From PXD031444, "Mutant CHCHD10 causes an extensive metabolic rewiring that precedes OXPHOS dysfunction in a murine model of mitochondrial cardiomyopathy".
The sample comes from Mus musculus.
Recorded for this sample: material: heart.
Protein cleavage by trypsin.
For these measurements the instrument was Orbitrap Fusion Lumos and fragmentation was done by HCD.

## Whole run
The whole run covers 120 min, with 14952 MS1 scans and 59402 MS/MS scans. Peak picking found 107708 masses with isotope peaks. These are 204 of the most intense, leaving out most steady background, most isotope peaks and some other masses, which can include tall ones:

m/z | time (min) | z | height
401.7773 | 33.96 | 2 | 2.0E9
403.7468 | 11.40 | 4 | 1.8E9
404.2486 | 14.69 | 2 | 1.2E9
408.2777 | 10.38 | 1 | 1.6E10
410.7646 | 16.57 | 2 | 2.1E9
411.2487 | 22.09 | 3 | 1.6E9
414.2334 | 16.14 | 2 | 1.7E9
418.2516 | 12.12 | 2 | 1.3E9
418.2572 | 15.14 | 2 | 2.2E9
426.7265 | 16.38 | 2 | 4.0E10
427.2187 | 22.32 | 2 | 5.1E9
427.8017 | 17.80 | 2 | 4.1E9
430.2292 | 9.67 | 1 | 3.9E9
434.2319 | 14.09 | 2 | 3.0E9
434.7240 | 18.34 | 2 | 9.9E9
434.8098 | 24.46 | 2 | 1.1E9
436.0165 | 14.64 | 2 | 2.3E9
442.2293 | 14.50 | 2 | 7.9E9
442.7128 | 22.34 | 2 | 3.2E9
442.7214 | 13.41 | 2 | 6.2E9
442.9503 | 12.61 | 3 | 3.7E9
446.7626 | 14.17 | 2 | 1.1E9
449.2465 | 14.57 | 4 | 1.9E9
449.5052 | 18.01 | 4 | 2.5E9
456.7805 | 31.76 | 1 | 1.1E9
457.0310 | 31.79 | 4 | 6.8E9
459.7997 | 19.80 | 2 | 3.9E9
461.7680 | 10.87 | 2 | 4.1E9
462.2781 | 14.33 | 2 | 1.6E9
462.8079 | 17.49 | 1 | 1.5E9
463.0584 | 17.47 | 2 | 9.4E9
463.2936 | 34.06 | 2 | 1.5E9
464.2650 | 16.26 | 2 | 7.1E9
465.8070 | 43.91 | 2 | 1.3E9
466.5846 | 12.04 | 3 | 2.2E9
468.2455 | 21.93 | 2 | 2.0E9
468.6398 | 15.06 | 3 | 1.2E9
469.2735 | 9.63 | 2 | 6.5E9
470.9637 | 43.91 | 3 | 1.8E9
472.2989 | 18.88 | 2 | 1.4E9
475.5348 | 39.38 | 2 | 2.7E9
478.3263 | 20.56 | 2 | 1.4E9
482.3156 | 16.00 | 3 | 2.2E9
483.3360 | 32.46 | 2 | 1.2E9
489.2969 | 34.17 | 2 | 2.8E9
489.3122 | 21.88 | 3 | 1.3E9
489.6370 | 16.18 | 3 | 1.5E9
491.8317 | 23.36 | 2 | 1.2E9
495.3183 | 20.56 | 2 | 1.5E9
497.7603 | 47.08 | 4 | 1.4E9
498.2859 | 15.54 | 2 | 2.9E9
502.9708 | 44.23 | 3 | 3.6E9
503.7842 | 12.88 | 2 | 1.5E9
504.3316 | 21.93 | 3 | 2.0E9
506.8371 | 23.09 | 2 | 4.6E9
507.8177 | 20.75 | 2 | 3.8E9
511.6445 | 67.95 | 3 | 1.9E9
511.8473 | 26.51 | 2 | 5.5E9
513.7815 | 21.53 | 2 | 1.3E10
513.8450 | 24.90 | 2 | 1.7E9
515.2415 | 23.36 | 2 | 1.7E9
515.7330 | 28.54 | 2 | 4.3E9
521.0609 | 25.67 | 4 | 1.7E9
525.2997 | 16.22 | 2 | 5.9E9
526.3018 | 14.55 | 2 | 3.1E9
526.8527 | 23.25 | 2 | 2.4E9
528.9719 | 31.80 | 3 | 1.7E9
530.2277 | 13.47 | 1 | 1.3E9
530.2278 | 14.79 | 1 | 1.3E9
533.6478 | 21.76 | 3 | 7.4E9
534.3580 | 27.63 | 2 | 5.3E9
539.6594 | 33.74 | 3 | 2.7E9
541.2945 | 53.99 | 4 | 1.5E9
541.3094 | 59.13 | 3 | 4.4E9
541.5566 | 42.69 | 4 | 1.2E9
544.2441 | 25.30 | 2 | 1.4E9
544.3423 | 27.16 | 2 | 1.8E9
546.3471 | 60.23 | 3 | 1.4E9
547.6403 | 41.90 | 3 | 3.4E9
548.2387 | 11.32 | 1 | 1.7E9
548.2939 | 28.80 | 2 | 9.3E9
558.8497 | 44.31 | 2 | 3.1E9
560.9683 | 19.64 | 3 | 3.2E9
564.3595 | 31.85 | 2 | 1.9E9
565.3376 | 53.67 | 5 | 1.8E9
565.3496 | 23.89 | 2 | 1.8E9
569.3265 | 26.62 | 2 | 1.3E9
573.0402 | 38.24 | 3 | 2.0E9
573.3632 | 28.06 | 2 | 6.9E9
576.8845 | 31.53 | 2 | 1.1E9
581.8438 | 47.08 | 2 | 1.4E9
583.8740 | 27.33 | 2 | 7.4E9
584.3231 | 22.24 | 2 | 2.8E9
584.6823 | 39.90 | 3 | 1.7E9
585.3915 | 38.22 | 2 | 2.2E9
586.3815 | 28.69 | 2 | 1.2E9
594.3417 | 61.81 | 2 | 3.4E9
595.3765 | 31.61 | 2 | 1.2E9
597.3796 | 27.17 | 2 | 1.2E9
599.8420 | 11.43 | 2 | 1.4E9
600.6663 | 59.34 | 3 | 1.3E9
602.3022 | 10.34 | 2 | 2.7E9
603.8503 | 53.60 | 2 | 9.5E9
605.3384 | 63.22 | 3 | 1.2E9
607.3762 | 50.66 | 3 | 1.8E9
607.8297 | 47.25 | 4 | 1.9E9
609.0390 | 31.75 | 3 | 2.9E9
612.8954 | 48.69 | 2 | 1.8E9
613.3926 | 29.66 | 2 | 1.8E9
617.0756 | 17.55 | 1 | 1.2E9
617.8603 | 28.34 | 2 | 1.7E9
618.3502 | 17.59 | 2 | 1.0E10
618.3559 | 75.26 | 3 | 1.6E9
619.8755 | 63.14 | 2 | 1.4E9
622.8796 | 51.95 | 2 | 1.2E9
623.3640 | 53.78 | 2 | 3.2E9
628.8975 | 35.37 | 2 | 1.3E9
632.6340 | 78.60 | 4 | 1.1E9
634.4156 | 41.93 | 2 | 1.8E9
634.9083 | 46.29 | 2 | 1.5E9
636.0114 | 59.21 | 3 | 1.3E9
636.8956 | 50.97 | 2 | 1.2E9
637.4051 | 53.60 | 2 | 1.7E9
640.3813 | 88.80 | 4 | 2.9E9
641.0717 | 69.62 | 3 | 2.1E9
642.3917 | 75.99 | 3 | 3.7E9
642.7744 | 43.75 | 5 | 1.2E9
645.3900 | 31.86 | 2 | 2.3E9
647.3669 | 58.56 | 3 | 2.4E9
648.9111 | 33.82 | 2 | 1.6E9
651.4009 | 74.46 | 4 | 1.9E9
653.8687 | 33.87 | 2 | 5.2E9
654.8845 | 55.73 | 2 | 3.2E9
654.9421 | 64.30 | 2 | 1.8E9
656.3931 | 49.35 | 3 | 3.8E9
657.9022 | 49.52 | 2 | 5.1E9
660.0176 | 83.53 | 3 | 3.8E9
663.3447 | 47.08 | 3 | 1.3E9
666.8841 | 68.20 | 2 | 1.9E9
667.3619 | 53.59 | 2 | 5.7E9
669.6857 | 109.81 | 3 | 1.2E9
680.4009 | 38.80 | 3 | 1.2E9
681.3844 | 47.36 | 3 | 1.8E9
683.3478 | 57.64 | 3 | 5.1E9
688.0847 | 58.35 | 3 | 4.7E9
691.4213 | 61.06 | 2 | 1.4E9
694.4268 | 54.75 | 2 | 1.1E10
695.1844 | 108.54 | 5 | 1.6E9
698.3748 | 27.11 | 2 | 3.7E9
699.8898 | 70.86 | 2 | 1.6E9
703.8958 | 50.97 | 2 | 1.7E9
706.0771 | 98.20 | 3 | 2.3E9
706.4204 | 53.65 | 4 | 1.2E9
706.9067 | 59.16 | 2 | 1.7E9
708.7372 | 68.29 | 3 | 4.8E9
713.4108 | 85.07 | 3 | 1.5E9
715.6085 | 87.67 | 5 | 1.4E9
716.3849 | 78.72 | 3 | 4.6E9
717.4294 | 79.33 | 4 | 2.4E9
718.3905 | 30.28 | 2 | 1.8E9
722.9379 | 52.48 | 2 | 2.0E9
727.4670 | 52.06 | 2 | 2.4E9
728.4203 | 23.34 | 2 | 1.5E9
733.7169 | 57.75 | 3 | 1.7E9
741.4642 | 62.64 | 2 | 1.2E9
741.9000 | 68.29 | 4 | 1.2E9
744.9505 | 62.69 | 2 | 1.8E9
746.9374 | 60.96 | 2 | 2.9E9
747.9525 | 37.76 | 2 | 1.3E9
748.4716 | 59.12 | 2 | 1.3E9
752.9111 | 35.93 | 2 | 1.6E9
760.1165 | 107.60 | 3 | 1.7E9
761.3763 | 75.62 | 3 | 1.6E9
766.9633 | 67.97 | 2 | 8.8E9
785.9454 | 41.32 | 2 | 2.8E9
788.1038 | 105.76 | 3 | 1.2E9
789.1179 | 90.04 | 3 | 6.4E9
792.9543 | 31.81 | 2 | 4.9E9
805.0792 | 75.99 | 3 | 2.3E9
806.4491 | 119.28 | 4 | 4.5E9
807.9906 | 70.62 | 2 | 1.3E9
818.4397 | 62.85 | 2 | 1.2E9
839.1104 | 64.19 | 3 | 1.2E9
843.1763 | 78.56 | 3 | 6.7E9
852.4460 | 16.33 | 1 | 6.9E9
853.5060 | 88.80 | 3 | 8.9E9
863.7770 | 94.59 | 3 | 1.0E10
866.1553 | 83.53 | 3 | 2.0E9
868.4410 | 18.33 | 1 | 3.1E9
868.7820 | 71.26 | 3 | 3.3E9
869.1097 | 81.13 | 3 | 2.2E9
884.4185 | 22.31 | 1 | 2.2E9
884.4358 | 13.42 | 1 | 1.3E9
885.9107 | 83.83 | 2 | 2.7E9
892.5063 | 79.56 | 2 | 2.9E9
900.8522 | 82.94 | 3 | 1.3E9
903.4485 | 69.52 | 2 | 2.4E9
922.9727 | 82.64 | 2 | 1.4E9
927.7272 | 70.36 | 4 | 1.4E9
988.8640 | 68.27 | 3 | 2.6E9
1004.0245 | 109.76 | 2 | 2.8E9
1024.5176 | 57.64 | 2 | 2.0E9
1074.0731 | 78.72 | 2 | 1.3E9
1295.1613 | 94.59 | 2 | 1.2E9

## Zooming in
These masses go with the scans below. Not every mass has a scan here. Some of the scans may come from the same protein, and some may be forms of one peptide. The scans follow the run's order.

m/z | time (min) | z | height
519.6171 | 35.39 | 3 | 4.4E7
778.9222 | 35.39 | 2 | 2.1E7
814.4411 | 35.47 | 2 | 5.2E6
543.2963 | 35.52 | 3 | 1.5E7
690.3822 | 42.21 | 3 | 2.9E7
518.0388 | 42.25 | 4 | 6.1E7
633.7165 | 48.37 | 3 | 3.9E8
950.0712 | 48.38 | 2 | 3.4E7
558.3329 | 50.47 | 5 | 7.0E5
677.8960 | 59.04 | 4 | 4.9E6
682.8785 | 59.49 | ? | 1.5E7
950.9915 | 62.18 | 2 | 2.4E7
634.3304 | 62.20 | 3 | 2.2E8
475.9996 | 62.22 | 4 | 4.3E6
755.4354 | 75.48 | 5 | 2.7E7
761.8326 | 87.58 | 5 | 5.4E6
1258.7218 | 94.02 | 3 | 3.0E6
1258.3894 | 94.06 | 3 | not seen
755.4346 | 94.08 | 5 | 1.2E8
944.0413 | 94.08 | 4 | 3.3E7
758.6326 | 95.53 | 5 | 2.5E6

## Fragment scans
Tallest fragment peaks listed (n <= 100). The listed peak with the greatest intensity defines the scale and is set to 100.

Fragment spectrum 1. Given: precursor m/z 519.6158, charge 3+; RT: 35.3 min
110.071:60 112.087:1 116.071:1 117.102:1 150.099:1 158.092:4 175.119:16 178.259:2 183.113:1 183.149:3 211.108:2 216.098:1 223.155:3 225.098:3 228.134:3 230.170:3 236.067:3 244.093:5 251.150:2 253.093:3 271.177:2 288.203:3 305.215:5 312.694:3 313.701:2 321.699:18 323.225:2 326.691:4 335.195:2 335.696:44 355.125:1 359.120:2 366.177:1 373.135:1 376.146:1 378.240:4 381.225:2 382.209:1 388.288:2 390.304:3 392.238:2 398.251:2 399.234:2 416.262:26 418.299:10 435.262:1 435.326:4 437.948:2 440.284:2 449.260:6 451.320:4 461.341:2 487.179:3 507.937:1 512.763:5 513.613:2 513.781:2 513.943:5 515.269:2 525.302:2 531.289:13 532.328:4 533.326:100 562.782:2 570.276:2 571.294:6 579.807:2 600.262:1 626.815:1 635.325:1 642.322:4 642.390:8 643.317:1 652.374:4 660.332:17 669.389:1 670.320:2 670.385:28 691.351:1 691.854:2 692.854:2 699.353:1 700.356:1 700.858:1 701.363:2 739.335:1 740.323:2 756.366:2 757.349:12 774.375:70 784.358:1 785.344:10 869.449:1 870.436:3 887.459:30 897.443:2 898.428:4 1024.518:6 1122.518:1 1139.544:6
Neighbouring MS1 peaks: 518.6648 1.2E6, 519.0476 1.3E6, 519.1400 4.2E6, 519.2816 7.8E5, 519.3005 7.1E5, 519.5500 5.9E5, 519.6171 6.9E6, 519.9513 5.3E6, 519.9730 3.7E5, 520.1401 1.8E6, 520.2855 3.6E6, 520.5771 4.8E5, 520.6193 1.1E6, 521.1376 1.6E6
Labelled peaks: immonium H at 110.071, immonium R-NH3 at 112.087, y1-NH3 at 158.092, y1 at 175.119, int(NE-CO) at 216.098, int(HL-CO) at 223.155, int(DH-CO) at 225.098, int(LN) at 228.134, int(NE) at 244.093, int(HL) at 251.150, int(DH) at 253.093, y2-NH3 at 271.177, y2 at 288.203, cleaved tag at 305.215, b3-H2O²⁺ at 326.691, b3²⁺ at 335.696, int(EDQ-H2O) at 355.125, int(NED) at 359.120, int(DHL) at 366.177, int(EDQ) at 373.135, a1 at 390.304, b4²⁺ at 392.238, y3-H2O at 398.251, y3-NH3 at 399.234, y3 at 416.262, b1 at 418.299, b5²⁺ at 449.260, int(NEDQ) at 487.179, y8²⁺ at 512.763, parent-H2O³⁺ at 513.613, b6²⁺ at 513.781, parent-NH3³⁺ at 513.943, y4 at 531.289, b2 at 533.326, b7-NH3²⁺ at 562.782, y9²⁺ at 570.276, b7²⁺ at 571.294, b8-NH3²⁺ at 626.815, b8²⁺ at 635.325, y5-H2O at 642.322, a3 at 642.390, b3-H2O at 652.374, y5 at 660.332, b3 at 670.385, y6-H2O at 756.366, y6-NH3 at 757.349, y6 at 774.375, y7-H2O at 869.449, y7-NH3 at 870.436, y7 at 887.459, y8 at 1024.518, y9-NH3 at 1122.518, y9 at 1139.544
Best hit: [TMTpro]-IDHLNEDQLR (0.99)

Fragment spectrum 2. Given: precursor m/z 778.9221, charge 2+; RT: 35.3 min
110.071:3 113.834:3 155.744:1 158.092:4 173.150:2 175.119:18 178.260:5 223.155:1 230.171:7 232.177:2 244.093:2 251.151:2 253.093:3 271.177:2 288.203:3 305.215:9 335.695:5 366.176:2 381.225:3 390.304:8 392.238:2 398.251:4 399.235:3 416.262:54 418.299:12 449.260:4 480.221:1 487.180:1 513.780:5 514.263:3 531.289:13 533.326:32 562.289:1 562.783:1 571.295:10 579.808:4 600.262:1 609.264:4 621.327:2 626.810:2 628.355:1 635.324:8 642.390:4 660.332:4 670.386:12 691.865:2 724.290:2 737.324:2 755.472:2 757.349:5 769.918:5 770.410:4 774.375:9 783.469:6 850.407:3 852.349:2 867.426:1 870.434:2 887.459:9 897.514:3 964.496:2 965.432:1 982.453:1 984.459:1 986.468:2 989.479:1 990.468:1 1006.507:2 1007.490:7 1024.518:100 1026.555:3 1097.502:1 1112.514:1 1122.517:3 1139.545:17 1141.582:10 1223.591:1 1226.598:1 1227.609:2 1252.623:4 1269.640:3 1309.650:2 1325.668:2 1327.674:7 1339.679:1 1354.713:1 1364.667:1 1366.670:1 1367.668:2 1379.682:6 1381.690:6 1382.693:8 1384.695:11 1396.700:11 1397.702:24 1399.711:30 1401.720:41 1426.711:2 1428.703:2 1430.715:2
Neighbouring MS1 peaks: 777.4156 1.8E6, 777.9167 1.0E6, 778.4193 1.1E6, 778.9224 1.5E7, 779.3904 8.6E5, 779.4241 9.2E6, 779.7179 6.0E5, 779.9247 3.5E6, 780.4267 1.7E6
Same neutral mass as scan 1, in a different charge state and at about the same time. Recurring here: that scan's y2, y3, y4, y5, y6, y7, y8 and y9.
Labelled peaks: immonium H at 110.071, y1-NH3 at 158.092, y1 at 175.119, int(HL-CO) at 223.155, int(NE) at 244.093, int(HL) at 251.151, int(DH) at 253.093, y2-NH3 at 271.177, y2 at 288.203, cleaved tag at 305.215, int(DHL) at 366.176, a1 at 390.304, y3-H2O at 398.251, y3-NH3 at 399.235, y3 at 416.262, b1 at 418.299, b5²⁺ at 449.260, int(DHLN) at 480.221, int(NEDQ) at 487.180, b6²⁺ at 513.780, y4-NH3 at 514.263, y4 at 531.289, b2 at 533.326, b7-H2O²⁺ at 562.289, b7-NH3²⁺ at 562.783, b7²⁺ at 571.295, b8-NH3²⁺ at 626.810, b8²⁺ at 635.324, a3 at 642.390, y5 at 660.332, b3 at 670.386, b9²⁺ at 691.865, a4 at 755.472, y6-NH3 at 757.349, parent-H2O²⁺ at 769.918, parent-NH3²⁺ at 770.410, y6 at 774.375, b4 at 783.469, y7-NH3 at 870.434, y7 at 887.459, b5 at 897.514, y8-H2O at 1006.507, y8-NH3 at 1007.490, y8 at 1024.518, b6 at 1026.555, y9-NH3 at 1122.517, y9 at 1139.545, b7 at 1141.582, b8-NH3 at 1252.623, b8 at 1269.640
Best hit: [TMTpro]-IDHLNEDQLR (0.99)

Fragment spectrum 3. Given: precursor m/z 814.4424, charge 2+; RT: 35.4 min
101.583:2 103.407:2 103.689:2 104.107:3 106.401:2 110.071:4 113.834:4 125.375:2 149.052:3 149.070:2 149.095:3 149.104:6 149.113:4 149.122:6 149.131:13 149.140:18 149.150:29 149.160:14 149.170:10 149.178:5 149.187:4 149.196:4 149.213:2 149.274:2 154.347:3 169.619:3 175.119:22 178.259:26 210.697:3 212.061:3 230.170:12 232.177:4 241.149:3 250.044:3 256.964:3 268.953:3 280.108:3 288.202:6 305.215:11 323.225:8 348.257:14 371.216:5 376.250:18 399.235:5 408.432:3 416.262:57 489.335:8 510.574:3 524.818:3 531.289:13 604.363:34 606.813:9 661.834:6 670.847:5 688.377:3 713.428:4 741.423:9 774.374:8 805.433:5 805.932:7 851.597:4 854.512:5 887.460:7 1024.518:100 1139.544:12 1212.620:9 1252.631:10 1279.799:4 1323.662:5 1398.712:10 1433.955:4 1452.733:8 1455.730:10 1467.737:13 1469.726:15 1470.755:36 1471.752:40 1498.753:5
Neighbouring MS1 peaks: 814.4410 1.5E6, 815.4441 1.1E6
Against scan 2, the neutral mass is about 71.04 Da heavier. Shared peaks include scan 2's y1, y2, y3, y4, y6, y7, y8 and y9. Shifted by that mass: that scan's b1 to 489.335 (b2 here), b2 to 604.363 (b3 here), b3 to 741.423 (b4 here), b4 to 854.512 (b5 here), b7 to 1212.620 (b8 here).
Labelled peaks: immonium H at 110.071, y1 at 175.119, y2 at 288.202, cleaved tag at 305.215, a1 at 348.257, b1 at 376.250, y3-NH3 at 399.235, y3 at 416.262, b2 at 489.335, y4 at 531.289, b3 at 604.363, b8²⁺ at 606.813, b9-H2O²⁺ at 661.834, b9²⁺ at 670.847, a4 at 713.428, b4 at 741.423, y6 at 774.374, parent-H2O²⁺ at 805.433, parent-NH3²⁺ at 805.932, b5 at 854.512, y7 at 887.460, y8 at 1024.518, y9 at 1139.544, b8 at 1212.620, y10 at 1252.631, b9-NH3 at 1323.662
Best hit: [TMTpro]-AIDHLNEDQLR (0.99)

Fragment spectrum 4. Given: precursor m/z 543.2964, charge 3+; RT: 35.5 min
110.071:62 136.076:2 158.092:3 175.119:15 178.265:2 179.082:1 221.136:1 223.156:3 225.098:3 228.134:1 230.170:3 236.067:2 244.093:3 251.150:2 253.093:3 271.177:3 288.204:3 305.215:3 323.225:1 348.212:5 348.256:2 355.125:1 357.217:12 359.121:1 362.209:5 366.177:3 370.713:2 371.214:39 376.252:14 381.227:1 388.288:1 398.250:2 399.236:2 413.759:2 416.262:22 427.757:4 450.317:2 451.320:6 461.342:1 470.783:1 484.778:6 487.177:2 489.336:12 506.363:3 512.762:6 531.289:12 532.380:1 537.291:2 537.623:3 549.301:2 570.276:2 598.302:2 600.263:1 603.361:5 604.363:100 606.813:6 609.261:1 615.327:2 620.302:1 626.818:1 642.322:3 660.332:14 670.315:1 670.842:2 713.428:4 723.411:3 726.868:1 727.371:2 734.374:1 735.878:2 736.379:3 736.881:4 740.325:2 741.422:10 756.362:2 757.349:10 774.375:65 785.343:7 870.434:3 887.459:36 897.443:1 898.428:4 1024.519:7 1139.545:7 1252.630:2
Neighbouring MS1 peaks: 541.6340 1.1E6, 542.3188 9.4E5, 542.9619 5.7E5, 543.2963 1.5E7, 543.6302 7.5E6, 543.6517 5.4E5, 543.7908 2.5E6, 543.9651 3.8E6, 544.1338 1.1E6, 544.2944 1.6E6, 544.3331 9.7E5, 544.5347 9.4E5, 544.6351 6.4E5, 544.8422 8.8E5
The same neutral mass as scan 3, at another charge and at about the same time. Recurring here: scan 3's y2, y3, y4, y6, y7, y8, y9 and y10.
Labelled peaks: immonium H at 110.071, y1-NH3 at 158.092, y1 at 175.119, int(HL-CO) at 223.156, int(DH-CO) at 225.098, int(LN) at 228.134, int(NE) at 244.093, int(HL) at 251.150, int(DH) at 253.093, y2-NH3 at 271.177, y2 at 288.204, cleaved tag at 305.215, a1 at 348.256, int(NED) at 359.121, b4-H2O²⁺ at 362.209, int(IDH) at 366.177, b4²⁺ at 371.214, b1 at 376.252, y3-H2O at 398.250, y3-NH3 at 399.236, y3 at 416.262, b5²⁺ at 427.757, a2 at 461.342, b6²⁺ at 484.778, int(NEDQ) at 487.177, b2 at 489.336, y8²⁺ at 512.762, y4 at 531.289, parent-H2O³⁺ at 537.291, parent-NH3³⁺ at 537.623, b7²⁺ at 549.301, y9²⁺ at 570.276, b8-NH3²⁺ at 598.302, b3 at 604.363, b8²⁺ at 606.813, y10²⁺ at 626.818, y5-H2O at 642.322, y5 at 660.332, b9²⁺ at 670.842, a4 at 713.428, b4-H2O at 723.411, b4 at 741.422, y6-H2O at 756.362, y6-NH3 at 757.349, y6 at 774.375, y7-NH3 at 870.434, y7 at 887.459, y8 at 1024.519, y9 at 1139.545, y10 at 1252.630
Best hit: [TMTpro]-AIDHLNEDQLR (0.99)

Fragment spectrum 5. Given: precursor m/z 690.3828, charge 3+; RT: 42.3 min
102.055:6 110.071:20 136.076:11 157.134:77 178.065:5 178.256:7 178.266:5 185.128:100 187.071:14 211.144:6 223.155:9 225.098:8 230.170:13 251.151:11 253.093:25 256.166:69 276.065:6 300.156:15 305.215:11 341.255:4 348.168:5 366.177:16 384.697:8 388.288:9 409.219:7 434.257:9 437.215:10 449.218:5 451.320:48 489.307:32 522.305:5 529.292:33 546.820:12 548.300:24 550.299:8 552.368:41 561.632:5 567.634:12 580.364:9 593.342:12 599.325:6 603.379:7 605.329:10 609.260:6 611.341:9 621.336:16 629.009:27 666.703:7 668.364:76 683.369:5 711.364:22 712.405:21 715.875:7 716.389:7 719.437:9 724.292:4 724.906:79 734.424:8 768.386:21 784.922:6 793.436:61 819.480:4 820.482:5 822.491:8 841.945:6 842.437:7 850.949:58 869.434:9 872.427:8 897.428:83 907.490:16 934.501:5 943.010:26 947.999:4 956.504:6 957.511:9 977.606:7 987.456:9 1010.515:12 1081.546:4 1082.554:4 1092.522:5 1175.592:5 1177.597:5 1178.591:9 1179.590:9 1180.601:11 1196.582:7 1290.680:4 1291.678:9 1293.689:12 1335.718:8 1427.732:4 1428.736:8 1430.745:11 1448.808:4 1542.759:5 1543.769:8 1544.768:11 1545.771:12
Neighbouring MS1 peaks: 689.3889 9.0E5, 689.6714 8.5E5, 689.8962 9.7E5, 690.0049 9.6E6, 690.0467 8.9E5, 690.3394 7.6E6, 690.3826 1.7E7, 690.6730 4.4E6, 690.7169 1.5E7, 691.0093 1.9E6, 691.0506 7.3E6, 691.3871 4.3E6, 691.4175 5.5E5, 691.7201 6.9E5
Labelled peaks: immonium E at 102.055, immonium H at 110.071, a2 at 157.134, b2 at 185.128, int(HL-CO) at 223.155, int(DH-CO) at 225.098, int(HL) at 251.151, int(DH) at 253.093, b3 at 256.166, int(AID) at 300.156, cleaved tag at 305.215, int(IDH) at 366.177, int(AIDH) at 437.215, y1 at 451.320, y5²⁺ at 489.307, y6²⁺ at 546.820, y2 at 580.364, a6 at 593.342, y12³⁺ at 605.329, y7²⁺ at 611.341, b6 at 621.336, y13³⁺ at 629.009, y14³⁺ at 666.703, y8²⁺ at 668.364, y9-NH3²⁺ at 716.389, y3-NH3 at 719.437, y9²⁺ at 724.906, b7 at 734.424, y10-NH3²⁺ at 784.922, y10²⁺ at 793.436, y11-H2O²⁺ at 841.945, y11-NH3²⁺ at 842.437, y11²⁺ at 850.949, y12²⁺ at 907.490, y13-NH3²⁺ at 934.501, y13²⁺ at 943.010, y5 at 977.606, y8 at 1335.718, y9 at 1448.808
Best hit: ALAIDHLNEDQLREK[TMTpro] (0.99)

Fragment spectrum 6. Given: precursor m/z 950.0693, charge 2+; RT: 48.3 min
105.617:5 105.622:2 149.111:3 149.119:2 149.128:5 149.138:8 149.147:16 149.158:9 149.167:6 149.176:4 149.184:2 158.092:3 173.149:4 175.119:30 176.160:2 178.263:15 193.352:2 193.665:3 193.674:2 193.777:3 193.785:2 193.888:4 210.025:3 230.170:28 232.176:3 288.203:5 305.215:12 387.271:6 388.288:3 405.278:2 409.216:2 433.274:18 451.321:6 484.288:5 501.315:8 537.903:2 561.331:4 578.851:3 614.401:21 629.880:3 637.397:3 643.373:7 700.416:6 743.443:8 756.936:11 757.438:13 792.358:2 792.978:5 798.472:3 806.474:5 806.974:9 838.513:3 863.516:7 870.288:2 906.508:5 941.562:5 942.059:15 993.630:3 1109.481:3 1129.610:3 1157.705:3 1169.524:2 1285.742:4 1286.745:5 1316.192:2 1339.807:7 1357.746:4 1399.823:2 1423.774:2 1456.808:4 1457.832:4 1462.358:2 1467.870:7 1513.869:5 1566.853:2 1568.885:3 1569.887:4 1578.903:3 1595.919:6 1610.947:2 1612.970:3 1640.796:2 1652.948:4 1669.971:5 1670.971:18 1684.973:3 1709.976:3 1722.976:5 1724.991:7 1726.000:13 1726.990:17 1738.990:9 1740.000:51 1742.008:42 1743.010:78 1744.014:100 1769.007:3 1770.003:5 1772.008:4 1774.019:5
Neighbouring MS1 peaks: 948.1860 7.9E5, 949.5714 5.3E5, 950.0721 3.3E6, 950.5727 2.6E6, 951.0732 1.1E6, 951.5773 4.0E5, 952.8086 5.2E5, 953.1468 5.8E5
Labelled peaks: y1-NH3 at 158.092, y1 at 175.119, y2 at 288.203, cleaved tag at 305.215, y3 at 387.271, a1 at 405.278, b1 at 433.274, y4-NH3 at 484.288, y4 at 501.315, b2 at 561.331, y5 at 614.401, b5²⁺ at 643.373, y6 at 743.443, b7²⁺ at 756.936, b7²⁺ M+1 at 757.438, b8²⁺ at 806.474, b8²⁺ M+1 at 806.974, y7 at 906.508, parent-NH3²⁺ at 941.562, b3 at 993.630, b5 at 1285.742, b5 M+1 at 1286.745
Best hit: [TMTpro]-QQK[TMTpro]YEINVLR (0.99)

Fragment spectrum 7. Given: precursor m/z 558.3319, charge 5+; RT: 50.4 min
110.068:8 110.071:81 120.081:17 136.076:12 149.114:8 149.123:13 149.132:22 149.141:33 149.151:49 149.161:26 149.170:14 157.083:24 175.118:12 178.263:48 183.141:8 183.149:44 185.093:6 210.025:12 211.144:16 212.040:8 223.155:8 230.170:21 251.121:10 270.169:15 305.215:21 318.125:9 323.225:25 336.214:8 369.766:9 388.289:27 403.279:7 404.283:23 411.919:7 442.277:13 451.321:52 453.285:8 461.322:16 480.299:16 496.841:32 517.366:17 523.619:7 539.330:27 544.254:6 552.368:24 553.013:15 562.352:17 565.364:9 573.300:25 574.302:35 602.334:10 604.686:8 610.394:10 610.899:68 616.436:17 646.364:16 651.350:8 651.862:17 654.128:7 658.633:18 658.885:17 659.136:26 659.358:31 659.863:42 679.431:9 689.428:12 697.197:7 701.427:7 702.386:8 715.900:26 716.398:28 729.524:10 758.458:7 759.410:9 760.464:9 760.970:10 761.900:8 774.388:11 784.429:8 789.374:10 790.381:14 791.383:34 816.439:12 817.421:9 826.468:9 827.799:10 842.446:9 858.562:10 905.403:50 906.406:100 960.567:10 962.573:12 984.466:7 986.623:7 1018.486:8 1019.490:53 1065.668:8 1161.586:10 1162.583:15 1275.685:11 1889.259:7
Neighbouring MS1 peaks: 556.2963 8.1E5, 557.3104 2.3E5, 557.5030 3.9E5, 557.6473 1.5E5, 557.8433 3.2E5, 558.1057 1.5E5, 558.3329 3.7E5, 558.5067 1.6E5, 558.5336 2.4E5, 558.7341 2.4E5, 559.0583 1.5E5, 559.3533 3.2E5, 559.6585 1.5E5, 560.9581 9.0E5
Labelled peaks: immonium H at 110.071, cleaved tag at 305.215, y1 at 451.321, b7³⁺ at 453.285, b3²⁺ at 461.322, y5²⁺ at 480.299, b4²⁺ at 496.841, y2 at 562.352, y7²⁺ at 602.334, b6²⁺ at 610.899, y8²⁺ at 659.358, y8²⁺ M+1 at 659.863, b7²⁺ at 679.431, y3-NH3 at 701.427, y9²⁺ at 715.900, y9²⁺ M+1 at 716.398, y10²⁺ at 784.429
Best hit: [TMTpro]-K[TMTpro]ALAIDHLNEDQLRE[Dehydrated]K[TMTpro] (0.85)

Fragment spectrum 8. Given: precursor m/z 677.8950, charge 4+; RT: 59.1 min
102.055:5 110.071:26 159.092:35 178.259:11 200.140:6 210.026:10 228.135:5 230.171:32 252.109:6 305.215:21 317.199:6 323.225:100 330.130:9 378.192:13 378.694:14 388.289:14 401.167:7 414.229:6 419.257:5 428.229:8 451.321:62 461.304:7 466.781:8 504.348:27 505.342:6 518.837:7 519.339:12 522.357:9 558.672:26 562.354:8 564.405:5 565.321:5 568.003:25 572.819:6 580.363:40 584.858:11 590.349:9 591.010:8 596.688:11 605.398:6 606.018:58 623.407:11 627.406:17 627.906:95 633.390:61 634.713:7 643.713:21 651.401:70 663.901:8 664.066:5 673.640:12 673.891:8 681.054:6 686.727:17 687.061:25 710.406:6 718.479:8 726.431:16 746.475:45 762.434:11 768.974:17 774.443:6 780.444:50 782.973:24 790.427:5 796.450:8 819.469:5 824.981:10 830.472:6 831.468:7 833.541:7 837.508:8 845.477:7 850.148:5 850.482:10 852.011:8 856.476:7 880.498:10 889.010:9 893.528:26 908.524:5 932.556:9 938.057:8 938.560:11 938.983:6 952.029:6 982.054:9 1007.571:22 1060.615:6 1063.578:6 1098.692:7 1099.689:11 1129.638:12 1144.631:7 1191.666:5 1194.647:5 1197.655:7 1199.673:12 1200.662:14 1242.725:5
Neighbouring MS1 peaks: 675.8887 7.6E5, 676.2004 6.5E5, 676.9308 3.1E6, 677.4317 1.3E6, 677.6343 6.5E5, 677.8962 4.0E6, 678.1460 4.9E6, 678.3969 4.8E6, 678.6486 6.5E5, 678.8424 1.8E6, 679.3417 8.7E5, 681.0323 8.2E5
Labelled peaks: immonium E at 102.055, immonium H at 110.071, immonium W at 159.092, int(NL-CO) at 200.140, int(NL) at 228.135, int(HN) at 252.109, cleaved tag at 305.215, y3-H2O²⁺ at 317.199, int(EAE) at 330.130, int(LWQ) at 428.229, y1 at 451.321, y2-H2O at 562.354, b9³⁺ at 568.003, y7²⁺ at 572.819, y2 at 580.363, b10³⁺ at 606.018, y3-H2O at 633.390, b11³⁺ at 643.713, y3 at 651.401, parent-NH3⁴⁺ at 673.640, parent-NH3⁴⁺ M+1 at 673.891, b12³⁺ at 686.727, b12³⁺ M+1 at 687.061, b13³⁺ at 710.406, b7²⁺ at 726.431, y4-H2O at 762.434, y4 at 780.444, b8²⁺ at 782.973, y5 at 893.528, b10²⁺ at 908.524, y6 at 1007.571, b14²⁺ at 1129.638, y7 at 1144.631
Best hit: [TMTpro]-AK[TMTpro]ELWQSIHNLEAEK[TMTpro] (0.99)

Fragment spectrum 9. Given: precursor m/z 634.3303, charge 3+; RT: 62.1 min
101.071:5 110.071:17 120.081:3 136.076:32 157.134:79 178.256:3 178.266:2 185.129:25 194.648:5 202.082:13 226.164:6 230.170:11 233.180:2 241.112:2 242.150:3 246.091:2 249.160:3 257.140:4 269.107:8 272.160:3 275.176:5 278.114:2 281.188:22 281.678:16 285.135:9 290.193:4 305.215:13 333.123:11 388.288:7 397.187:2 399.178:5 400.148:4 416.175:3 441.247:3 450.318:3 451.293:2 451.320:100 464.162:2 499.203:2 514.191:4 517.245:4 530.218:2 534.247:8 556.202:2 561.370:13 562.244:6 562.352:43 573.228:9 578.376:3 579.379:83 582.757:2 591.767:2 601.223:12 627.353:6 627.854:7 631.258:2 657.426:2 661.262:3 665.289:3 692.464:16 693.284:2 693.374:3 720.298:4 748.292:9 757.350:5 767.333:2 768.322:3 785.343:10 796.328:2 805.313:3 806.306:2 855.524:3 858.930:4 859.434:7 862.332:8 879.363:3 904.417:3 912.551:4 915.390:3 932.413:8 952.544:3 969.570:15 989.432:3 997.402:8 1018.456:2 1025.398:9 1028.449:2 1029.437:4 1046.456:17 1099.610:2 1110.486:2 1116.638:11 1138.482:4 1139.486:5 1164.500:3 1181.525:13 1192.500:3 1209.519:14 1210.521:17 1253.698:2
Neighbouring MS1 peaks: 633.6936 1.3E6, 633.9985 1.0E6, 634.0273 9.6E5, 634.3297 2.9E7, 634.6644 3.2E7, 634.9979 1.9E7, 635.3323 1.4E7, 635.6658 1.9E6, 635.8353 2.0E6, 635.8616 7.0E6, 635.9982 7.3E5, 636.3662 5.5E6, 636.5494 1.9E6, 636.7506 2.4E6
Labelled peaks: immonium Q at 101.071, immonium H at 110.071, immonium F at 120.081, immonium Y at 136.076, a2 at 157.134, b2 at 185.129, int(SN) at 202.082, y1²⁺ at 226.164, int(MH-CO) at 241.112, int(IQ) at 242.150, int(NM) at 246.091, int(HF-CO) at 257.140, int(MH) at 269.107, b3 at 272.160, int(GGY) at 278.114, y2-NH3²⁺ at 281.678, int(HF) at 285.135, y2²⁺ at 290.193, cleaved tag at 305.215, int(SNM) at 333.123, int(HFGG) at 399.178, int(MMH) at 400.148, int(MHF) at 416.175, y1 at 451.320, int(SNMM) at 464.162, int(NMMH) at 514.191, b5 at 517.245, y2-H2O at 561.370, y2-NH3 at 562.352, y2 at 579.379, y8²⁺ at 627.353, y8²⁺ M+1 at 627.854, b6-NH3 at 631.258, y3 at 692.464, a7 at 757.350, b7-H2O at 767.333, b7-NH3 at 768.322, b7 at 785.343, y4 at 855.524, y12²⁺ at 858.930, y12²⁺ M+1 at 859.434, a8 at 904.417, y5 at 912.551, b8-NH3 at 915.390, b8 at 932.413, y6-NH3 at 952.544, y6 at 969.570, b9 at 989.432, a10 at 1018.456, b10-H2O at 1028.449, b10-NH3 at 1029.437, b10 at 1046.456, y7-NH3 at 1099.610, y7 at 1116.638, a11 at 1181.525, b11-NH3 at 1192.500, b11 at 1209.519, b11 M+1 at 1210.521, y8 at 1253.698
Best hit: ALSNMMHFGGYIQK[TMTpro] (0.99)

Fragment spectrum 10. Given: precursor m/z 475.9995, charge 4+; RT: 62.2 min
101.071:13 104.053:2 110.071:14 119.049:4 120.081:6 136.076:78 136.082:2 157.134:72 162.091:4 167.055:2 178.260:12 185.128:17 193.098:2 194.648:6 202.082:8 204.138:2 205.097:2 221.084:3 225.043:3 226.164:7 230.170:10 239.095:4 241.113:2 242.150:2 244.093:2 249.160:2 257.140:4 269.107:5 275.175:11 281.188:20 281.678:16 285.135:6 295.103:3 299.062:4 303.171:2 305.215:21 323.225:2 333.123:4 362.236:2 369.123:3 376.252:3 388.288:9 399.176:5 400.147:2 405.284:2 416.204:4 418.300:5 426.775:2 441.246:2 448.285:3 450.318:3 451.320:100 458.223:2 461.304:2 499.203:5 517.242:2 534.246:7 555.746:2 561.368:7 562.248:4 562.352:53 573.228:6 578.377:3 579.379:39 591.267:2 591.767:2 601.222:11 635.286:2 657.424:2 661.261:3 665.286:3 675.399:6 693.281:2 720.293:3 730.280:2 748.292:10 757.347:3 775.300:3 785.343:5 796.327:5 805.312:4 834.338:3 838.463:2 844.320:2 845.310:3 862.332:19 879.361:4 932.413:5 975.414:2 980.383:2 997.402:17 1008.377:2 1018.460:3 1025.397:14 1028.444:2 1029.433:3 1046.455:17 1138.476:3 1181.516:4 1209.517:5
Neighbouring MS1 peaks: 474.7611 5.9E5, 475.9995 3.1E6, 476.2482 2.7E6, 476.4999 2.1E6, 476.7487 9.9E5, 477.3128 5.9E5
The same neutral mass as scan 9, in a different charge state and at about the same time. The peaks in common include that scan's b5, b7, b8, b10, b11, y1, y1²⁺ and y2.
Labelled peaks: immonium Q at 101.071, immonium M at 104.053, immonium H at 110.071, immonium F at 120.081, immonium Y at 136.076, a2 at 157.134, b2 at 185.128, int(SN) at 202.082, int(FG) at 205.097, y1²⁺ at 226.164, int(MH-CO) at 241.113, int(IQ) at 242.150, int(HF-CO) at 257.140, int(MH) at 269.107, y2-NH3²⁺ at 281.678, int(HF) at 285.135, cleaved tag at 305.215, int(SNM) at 333.123, int(HFGG) at 399.176, int(MMH) at 400.147, y1 at 451.320, b5 at 517.242, y2-H2O at 561.368, y2-NH3 at 562.352, y2 at 579.379, a7 at 757.347, b7 at 785.343, b8 at 932.413, a10 at 1018.460, b10-H2O at 1028.444, b10-NH3 at 1029.433, b10 at 1046.455, a11 at 1181.516, b11 at 1209.517
Best hit: ALSNMMHFGGYIQK[TMTpro] (0.99)

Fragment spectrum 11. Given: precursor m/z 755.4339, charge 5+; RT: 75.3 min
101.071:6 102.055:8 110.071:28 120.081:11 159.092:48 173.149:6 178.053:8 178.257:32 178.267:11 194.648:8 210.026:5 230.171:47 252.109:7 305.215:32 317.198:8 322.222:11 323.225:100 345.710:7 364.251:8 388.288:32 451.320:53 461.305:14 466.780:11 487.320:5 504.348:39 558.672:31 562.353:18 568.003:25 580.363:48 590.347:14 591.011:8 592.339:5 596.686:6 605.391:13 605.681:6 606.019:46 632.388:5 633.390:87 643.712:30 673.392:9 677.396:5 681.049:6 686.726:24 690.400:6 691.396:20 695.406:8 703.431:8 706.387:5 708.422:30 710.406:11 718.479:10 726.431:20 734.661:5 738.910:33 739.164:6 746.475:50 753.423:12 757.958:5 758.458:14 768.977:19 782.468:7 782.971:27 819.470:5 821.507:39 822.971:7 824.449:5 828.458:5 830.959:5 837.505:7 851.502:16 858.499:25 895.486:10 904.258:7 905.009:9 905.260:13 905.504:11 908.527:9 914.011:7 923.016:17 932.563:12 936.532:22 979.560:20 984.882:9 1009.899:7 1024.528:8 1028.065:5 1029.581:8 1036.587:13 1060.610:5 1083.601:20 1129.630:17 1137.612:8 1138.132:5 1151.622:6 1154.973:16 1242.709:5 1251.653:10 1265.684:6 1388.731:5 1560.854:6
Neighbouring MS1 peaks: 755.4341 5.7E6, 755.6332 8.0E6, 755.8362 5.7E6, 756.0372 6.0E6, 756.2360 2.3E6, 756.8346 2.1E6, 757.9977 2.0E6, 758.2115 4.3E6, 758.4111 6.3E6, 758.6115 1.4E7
Compared with scan 8, the neutral mass is about 1064.58 Da heavier. Recurring here: that scan's b10²⁺, b10³⁺, b11³⁺, b12³⁺, b13³⁺, b14²⁺, y1 and y2.
Labelled peaks: immonium Q at 101.071, immonium E at 102.055, immonium H at 110.071, immonium F at 120.081, immonium W at 159.092, int(HN) at 252.109, cleaved tag at 305.215, y3-H2O²⁺ at 345.710, y1 at 451.320, y2-H2O at 562.353, b9³⁺ at 568.003, y2 at 580.363, b10³⁺ at 606.019, int(AEK[TMTpro]) at 633.390, b11³⁺ at 643.712, b12³⁺ at 686.726, y12³⁺ at 691.396, int(K[TMTpro]FD) at 695.406, y3 at 708.422, b13³⁺ at 710.406, b7²⁺ at 726.431, b14³⁺ at 753.423, y7²⁺ at 758.458, b8²⁺ at 782.971, y4 at 821.507, y8²⁺ at 822.971, int(EK[TMTpro]FD) at 824.449, b9²⁺ at 851.502, y9²⁺ at 858.499, b10²⁺ at 908.527, y10-H2O²⁺ at 914.011, y10²⁺ at 923.016, y5 at 936.532, y11²⁺ at 979.560, b17³⁺ at 984.882, y12-NH3²⁺ at 1028.065, b12²⁺ at 1029.581, y12²⁺ at 1036.587, y6 at 1083.601, b14²⁺ at 1129.630
Best hit: [TMTpro]-AK[TMTpro]ELWQSIHNLEAEK[TMTpro]FDLQEK[TMTpro] (0.99)

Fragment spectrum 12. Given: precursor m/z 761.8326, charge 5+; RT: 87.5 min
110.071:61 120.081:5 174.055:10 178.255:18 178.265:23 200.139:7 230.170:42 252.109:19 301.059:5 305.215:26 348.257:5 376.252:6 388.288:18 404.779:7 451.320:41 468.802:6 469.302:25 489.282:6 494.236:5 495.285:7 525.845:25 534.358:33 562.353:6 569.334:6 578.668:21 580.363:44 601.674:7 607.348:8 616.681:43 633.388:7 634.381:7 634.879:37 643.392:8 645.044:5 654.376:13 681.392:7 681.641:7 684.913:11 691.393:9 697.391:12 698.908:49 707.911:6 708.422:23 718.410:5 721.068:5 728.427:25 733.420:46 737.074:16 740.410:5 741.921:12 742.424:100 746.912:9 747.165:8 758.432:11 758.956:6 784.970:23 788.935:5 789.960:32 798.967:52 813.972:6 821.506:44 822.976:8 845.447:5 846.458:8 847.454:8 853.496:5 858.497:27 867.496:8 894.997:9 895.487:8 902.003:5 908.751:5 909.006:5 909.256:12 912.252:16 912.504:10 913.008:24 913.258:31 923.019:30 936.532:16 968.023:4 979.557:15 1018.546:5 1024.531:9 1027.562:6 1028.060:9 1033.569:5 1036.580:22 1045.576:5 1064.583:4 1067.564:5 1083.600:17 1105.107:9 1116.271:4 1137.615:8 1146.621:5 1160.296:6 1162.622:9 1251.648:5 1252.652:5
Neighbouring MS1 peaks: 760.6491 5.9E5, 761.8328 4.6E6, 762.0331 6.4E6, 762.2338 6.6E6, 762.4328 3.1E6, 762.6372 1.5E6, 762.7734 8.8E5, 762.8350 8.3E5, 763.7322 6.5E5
Relative to scan 11, this peptide measures about 31.99 Da heavier. Shared peaks include scan 11's y5, y6, y8²⁺, y9²⁺, y10²⁺, y11²⁺, y12²⁺ and y12³⁺. Shifted by that mass, divided by the ion's charge: scan 11's b7²⁺ to 742.424, b8²⁺ to 798.967, b9²⁺ to 867.496, b9³⁺ to 578.668, b10³⁺ to 616.681.
Labelled peaks: immonium H at 110.071, immonium F at 120.081, int(HN) at 252.109, cleaved tag at 305.215, a1 at 348.257, b1 at 376.252, b2²⁺ at 404.779, y1 at 451.320, b3²⁺ at 469.302, int(HNLE) at 494.236, b4²⁺ at 525.845, y2-H2O at 562.353, b9³⁺ at 578.668, y2 at 580.363, b10³⁺ at 616.681, int(AEK[TMTpro]) at 633.388, b5²⁺ at 634.879, b11³⁺ at 654.376, y12³⁺ at 691.393, b12³⁺ at 697.391, b6²⁺ at 698.908, y3 at 708.422, b13³⁺ at 721.068, b7-H2O²⁺ at 733.420, y13³⁺ at 737.074, b7²⁺ at 742.424, parent-NH3⁵⁺ at 758.432, b8-H2O²⁺ at 789.960, b8²⁺ at 798.967, y8-H2O²⁺ at 813.972, y4 at 821.506, y8²⁺ at 822.976, y9²⁺ at 858.497, b9²⁺ at 867.496, y10²⁺ at 923.019, y5 at 936.532, y11²⁺ at 979.557, y12-NH3²⁺ at 1028.060, y12²⁺ at 1036.580, b12²⁺ at 1045.576, y6 at 1083.600, y13²⁺ at 1105.107
Best hit: [TMTpro]-AK[TMTpro]ELW[Dioxidation]QSIHNLEAEK[TMTpro]FDLQEK[TMTpro] (0.90)

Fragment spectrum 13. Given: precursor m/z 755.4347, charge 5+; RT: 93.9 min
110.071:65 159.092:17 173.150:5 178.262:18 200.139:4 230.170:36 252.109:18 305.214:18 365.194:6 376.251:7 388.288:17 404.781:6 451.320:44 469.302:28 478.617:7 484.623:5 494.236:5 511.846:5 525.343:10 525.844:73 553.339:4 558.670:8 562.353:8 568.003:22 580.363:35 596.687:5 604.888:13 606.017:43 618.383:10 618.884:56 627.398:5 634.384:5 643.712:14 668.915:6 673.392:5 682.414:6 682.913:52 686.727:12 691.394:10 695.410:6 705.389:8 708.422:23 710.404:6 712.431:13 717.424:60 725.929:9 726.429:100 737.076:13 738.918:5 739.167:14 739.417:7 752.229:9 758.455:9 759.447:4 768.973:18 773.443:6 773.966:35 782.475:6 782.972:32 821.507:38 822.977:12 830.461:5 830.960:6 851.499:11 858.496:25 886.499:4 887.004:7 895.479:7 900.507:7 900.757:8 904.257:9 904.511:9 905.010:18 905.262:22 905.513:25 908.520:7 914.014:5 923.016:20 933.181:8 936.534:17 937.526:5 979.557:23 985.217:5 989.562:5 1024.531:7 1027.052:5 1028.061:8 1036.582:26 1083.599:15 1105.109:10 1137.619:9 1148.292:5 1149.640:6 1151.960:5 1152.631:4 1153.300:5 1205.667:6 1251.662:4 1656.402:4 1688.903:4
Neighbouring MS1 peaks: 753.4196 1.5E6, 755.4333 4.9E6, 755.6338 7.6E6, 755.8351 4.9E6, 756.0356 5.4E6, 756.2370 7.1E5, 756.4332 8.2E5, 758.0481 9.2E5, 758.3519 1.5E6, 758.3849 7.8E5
Same precursor as scan 11, but 19 min later. Shared peaks include that scan's y6, y7²⁺, y8²⁺, y9²⁺, y10²⁺, y11²⁺, y12²⁺ and y12³⁺.
Labelled peaks: immonium H at 110.071, immonium W at 159.092, int(HN) at 252.109, cleaved tag at 305.214, int(IHN) at 365.194, b1 at 376.251, b2²⁺ at 404.781, y1 at 451.320, b3²⁺ at 469.302, int(HNLE) at 494.236, b4²⁺ at 525.844, y2-H2O at 562.353, b9³⁺ at 568.003, y2 at 580.363, b10³⁺ at 606.017, b5²⁺ at 618.884, b11³⁺ at 643.712, b6²⁺ at 682.913, b12³⁺ at 686.727, y12³⁺ at 691.394, int(K[TMTpro]FD) at 695.410, y3 at 708.422, b13³⁺ at 710.404, b7-H2O²⁺ at 717.424, b7²⁺ at 726.429, y13³⁺ at 737.076, y7²⁺ at 758.455, b8-H2O²⁺ at 773.966, b8²⁺ at 782.972, y4 at 821.507, y8²⁺ at 822.977, b9²⁺ at 851.499, y9²⁺ at 858.496, b10²⁺ at 908.520, y10-H2O²⁺ at 914.014, y10²⁺ at 923.016, y5 at 936.534, y11²⁺ at 979.557, y12-NH3²⁺ at 1028.061, y12²⁺ at 1036.582, y6 at 1083.599, y13²⁺ at 1105.109
Best hit: [TMTpro]-AK[TMTpro]ELWQSIHNLEAEK[TMTpro]FDLQEK[TMTpro] (0.99)

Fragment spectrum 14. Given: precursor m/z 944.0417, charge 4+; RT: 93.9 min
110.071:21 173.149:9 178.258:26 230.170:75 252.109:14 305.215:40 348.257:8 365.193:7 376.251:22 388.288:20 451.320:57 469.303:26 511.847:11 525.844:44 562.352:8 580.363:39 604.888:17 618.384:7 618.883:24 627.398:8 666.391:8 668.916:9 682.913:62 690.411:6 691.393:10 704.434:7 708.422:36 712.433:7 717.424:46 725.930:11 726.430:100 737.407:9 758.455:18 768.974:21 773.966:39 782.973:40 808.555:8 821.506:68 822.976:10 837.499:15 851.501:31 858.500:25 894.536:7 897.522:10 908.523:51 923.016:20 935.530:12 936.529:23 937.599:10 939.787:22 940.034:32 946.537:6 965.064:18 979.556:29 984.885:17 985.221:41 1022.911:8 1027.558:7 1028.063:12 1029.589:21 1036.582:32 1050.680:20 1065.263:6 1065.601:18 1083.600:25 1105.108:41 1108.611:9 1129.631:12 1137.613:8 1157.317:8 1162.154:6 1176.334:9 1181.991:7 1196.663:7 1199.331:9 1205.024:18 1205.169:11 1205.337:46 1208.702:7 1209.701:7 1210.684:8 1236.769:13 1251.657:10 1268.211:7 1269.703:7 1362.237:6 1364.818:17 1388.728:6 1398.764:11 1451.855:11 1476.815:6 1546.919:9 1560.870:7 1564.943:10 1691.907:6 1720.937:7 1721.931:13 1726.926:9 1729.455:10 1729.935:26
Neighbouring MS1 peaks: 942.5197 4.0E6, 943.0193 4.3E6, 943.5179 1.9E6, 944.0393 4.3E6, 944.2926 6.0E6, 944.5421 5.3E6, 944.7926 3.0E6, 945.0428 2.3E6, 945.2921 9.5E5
The same neutral mass as scan 13, at another charge and at about the same time. Recurring here: that scan's y7²⁺, y8²⁺, y9²⁺, y10²⁺, y11²⁺, y12²⁺, y12³⁺ and y13²⁺.
Labelled peaks: immonium H at 110.071, int(HN) at 252.109, cleaved tag at 305.215, a1 at 348.257, int(IHN) at 365.193, b1 at 376.251, y1 at 451.320, b3²⁺ at 469.303, b4²⁺ at 525.844, y2-H2O at 562.352, y2 at 580.363, b5²⁺ at 618.883, b6²⁺ at 682.913, y3-H2O at 690.411, y12³⁺ at 691.393, y3 at 708.422, b7-H2O²⁺ at 717.424, b7²⁺ at 726.430, y7²⁺ at 758.455, b8-H2O²⁺ at 773.966, b8²⁺ at 782.973, b2 at 808.555, y4 at 821.506, y8²⁺ at 822.976, b9²⁺ at 851.501, y9²⁺ at 858.500, b15³⁺ at 897.522, b10²⁺ at 908.523, y10²⁺ at 923.016, y5 at 936.529, b3 at 937.599, parent-NH3⁴⁺ at 939.787, parent-NH3⁴⁺ M+1 at 940.034, b16³⁺ at 946.537, b11²⁺ at 965.064, y11²⁺ at 979.556, b17³⁺ at 984.885, b17³⁺ M+1 at 985.221, y12-NH3²⁺ at 1028.063, b12²⁺ at 1029.589, y12²⁺ at 1036.582, b4 at 1050.680, b19³⁺ at 1065.263, y6-H2O at 1065.601, y6 at 1083.600, y13²⁺ at 1105.108, b14²⁺ at 1129.631, y15-NH3²⁺ at 1196.663, y15²⁺ at 1205.169, b5 at 1236.769, y17²⁺ at 1362.237, b6 at 1364.818, b7 at 1451.855, b17²⁺ at 1476.815, b8-H2O at 1546.919, b8 at 1564.943
Best hit: [TMTpro]-AK[TMTpro]ELWQSIHNLEAEK[TMTpro]FDLQEK[TMTpro] (0.99)

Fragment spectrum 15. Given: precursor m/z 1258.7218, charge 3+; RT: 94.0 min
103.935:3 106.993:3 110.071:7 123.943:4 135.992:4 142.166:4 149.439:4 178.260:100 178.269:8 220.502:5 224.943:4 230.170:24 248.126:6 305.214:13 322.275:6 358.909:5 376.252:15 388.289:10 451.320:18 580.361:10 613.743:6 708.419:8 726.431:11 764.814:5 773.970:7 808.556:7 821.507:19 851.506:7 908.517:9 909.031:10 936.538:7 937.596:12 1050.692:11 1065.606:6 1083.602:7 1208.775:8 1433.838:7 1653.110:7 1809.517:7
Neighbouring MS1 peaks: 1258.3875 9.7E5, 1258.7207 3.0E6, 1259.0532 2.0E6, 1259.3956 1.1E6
Labelled peaks: immonium H at 110.071, cleaved tag at 305.214, b1 at 376.252, y1 at 451.320, y2 at 580.361, y3 at 708.419, b7²⁺ at 726.431, b8-H2O²⁺ at 773.970, b2 at 808.556, y4 at 821.507, b9²⁺ at 851.506, b10²⁺ at 908.517, y5 at 936.538, b3 at 937.596, b4 at 1050.692, y6 at 1083.602, b7-H2O at 1433.838
Best hit: [TMTpro]-AK[TMTpro]ELWQSIHNLEAEK[TMTpro]FDLQEK[TMTpro] as its M+1 isotope (0.99)

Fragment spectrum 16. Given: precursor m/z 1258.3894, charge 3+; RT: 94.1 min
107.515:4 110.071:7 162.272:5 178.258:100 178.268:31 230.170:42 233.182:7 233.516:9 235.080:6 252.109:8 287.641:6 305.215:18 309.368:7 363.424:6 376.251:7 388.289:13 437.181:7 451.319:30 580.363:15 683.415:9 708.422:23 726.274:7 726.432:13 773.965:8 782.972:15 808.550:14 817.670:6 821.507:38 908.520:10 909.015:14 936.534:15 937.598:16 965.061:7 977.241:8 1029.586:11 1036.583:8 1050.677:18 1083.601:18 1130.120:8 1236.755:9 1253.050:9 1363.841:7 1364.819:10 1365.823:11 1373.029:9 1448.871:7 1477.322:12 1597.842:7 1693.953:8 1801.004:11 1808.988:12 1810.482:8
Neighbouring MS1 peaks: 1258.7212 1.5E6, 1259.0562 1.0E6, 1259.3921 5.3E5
Same neutral mass as scan 14, in a different charge state and at about the same time. Shared peaks include that scan's b12²⁺, y1, y2, y3, y4, y5, y6 and y12²⁺.
Labelled peaks: immonium H at 110.071, int(HN) at 252.109, cleaved tag at 305.215, b1 at 376.251, y1 at 451.319, y2 at 580.363, y3 at 708.422, b7²⁺ at 726.432, b8-H2O²⁺ at 773.965, b8²⁺ at 782.972, b2 at 808.550, y4 at 821.507, b10²⁺ at 908.520, b10²⁺ M+1 at 909.015, y5 at 936.534, b3 at 937.598, b11²⁺ at 965.061, b12²⁺ at 1029.586, y12²⁺ at 1036.583, b4 at 1050.677, y6 at 1083.601, b5 at 1236.755, b6 at 1364.819, b6 M+1 at 1365.823
Best hit: [TMTpro]-AK[TMTpro]ELWQSIHNLEAEK[TMTpro]FDLQEK[TMTpro] (0.99)

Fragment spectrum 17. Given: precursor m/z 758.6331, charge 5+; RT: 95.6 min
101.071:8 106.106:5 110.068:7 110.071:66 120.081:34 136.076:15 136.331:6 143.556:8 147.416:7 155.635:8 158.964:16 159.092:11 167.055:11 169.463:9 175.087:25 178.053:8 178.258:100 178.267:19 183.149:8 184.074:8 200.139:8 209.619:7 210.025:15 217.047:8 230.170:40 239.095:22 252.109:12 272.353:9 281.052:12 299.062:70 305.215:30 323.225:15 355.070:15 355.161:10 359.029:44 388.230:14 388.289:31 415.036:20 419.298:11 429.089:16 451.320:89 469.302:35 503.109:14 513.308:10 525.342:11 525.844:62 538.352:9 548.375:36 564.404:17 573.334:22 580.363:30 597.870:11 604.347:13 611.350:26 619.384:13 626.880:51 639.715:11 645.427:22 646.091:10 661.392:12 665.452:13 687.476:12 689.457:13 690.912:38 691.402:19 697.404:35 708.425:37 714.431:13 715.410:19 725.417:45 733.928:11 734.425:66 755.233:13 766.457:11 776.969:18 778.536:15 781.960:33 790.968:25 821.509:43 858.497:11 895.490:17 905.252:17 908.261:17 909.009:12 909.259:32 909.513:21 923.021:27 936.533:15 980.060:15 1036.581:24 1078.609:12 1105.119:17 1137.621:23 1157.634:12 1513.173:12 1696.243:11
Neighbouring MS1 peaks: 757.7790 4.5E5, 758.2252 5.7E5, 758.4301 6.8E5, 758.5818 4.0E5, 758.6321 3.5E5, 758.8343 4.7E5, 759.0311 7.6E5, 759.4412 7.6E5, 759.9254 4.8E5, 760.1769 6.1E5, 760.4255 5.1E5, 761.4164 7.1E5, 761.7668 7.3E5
Relative to scan 16, the neutral mass is about 15.98 Da heavier. The peaks in common include that scan's y1, y2, y3, y4, y5 and y12²⁺. Shifted by that mass, divided by the ion's charge: scan 16's b7²⁺ to 734.425, b8²⁺ to 790.968.
Labelled peaks: immonium Q at 101.071, immonium H at 110.071, immonium F at 120.081, immonium W at 159.092, int(HN) at 252.109, cleaved tag at 305.215, y1 at 451.320, b3²⁺ at 469.302, b4²⁺ at 525.844, b9³⁺ at 573.334, y2 at 580.363, b10³⁺ at 611.350, b5²⁺ at 626.880, b6²⁺ at 690.912, y3 at 708.425, b7-H2O²⁺ at 725.417, b7²⁺ at 734.425, parent-NH3⁵⁺ at 755.233, b8-H2O²⁺ at 781.960, b8²⁺ at 790.968, y4 at 821.509, y9²⁺ at 858.497, y10²⁺ at 923.021, y5 at 936.533, y12²⁺ at 1036.581, y13²⁺ at 1105.119, b14²⁺ at 1137.621
Best hit: [TMTpro]-AK[TMTpro]ELW[Oxidation]QSIHNLEAEK[TMTpro]FDLQEK[TMTpro] (0.90)

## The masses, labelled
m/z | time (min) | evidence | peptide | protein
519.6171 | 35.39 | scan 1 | [TMTpro]-IDHLNEDQLR | Tnnt2
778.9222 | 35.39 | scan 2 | [TMTpro]-IDHLNEDQLR | Tnnt2
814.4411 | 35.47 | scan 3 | [TMTpro]-AIDHLNEDQLR | Tnnt2
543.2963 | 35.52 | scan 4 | [TMTpro]-AIDHLNEDQLR | Tnnt2
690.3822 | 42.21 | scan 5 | ALAIDHLNEDQLREK[TMTpro] | Tnnt2
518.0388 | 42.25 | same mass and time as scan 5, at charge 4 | ALAIDHLNEDQLREK[TMTpro] | Tnnt2
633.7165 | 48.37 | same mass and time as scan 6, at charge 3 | [TMTpro]-QQK[TMTpro]YEINVLR | Tnnt2
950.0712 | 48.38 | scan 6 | [TMTpro]-QQK[TMTpro]YEINVLR | Tnnt2
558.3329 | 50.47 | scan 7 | [TMTpro]-K[TMTpro]ALAIDHLNEDQLRE[Dehydrated]K[TMTpro] | Tnnt2
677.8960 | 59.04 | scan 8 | [TMTpro]-AK[TMTpro]ELWQSIHNLEAEK[TMTpro] | Tnnt2
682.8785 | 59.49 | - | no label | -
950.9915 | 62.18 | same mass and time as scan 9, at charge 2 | ALSNMMHFGGYIQK[TMTpro] | Tnnt2
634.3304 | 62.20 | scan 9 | ALSNMMHFGGYIQK[TMTpro] | Tnnt2
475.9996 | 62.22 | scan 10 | ALSNMMHFGGYIQK[TMTpro] | Tnnt2
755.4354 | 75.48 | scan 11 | [TMTpro]-AK[TMTpro]ELWQSIHNLEAEK[TMTpro]FDLQEK[TMTpro] | Tnnt2
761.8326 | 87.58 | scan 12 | [TMTpro]-AK[TMTpro]ELW[Dioxidation]QSIHNLEAEK[TMTpro]FDLQEK[TMTpro] | Tnnt2
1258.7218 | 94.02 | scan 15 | [TMTpro]-AK[TMTpro]ELWQSIHNLEAEK[TMTpro]FDLQEK[TMTpro] as its M+1 isotope | Tnnt2
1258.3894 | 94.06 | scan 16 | [TMTpro]-AK[TMTpro]ELWQSIHNLEAEK[TMTpro]FDLQEK[TMTpro] | Tnnt2
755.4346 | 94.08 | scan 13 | [TMTpro]-AK[TMTpro]ELWQSIHNLEAEK[TMTpro]FDLQEK[TMTpro] | Tnnt2
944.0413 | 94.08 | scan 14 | [TMTpro]-AK[TMTpro]ELWQSIHNLEAEK[TMTpro]FDLQEK[TMTpro] | Tnnt2
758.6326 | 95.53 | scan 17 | [TMTpro]-AK[TMTpro]ELW[Oxidation]QSIHNLEAEK[TMTpro]FDLQEK[TMTpro] | Tnnt2

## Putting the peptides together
- Scans 1, 2, 3, 4, 5, 6, 7, 8, 9, 10, 11, 12, 13, 14, 15, 16 and 17: 8 peptides of Troponin T, cardiac muscle (Tnnt2, P50752). These scans cover residues 190-203, 230-266 and 269-278 of its 301 residues.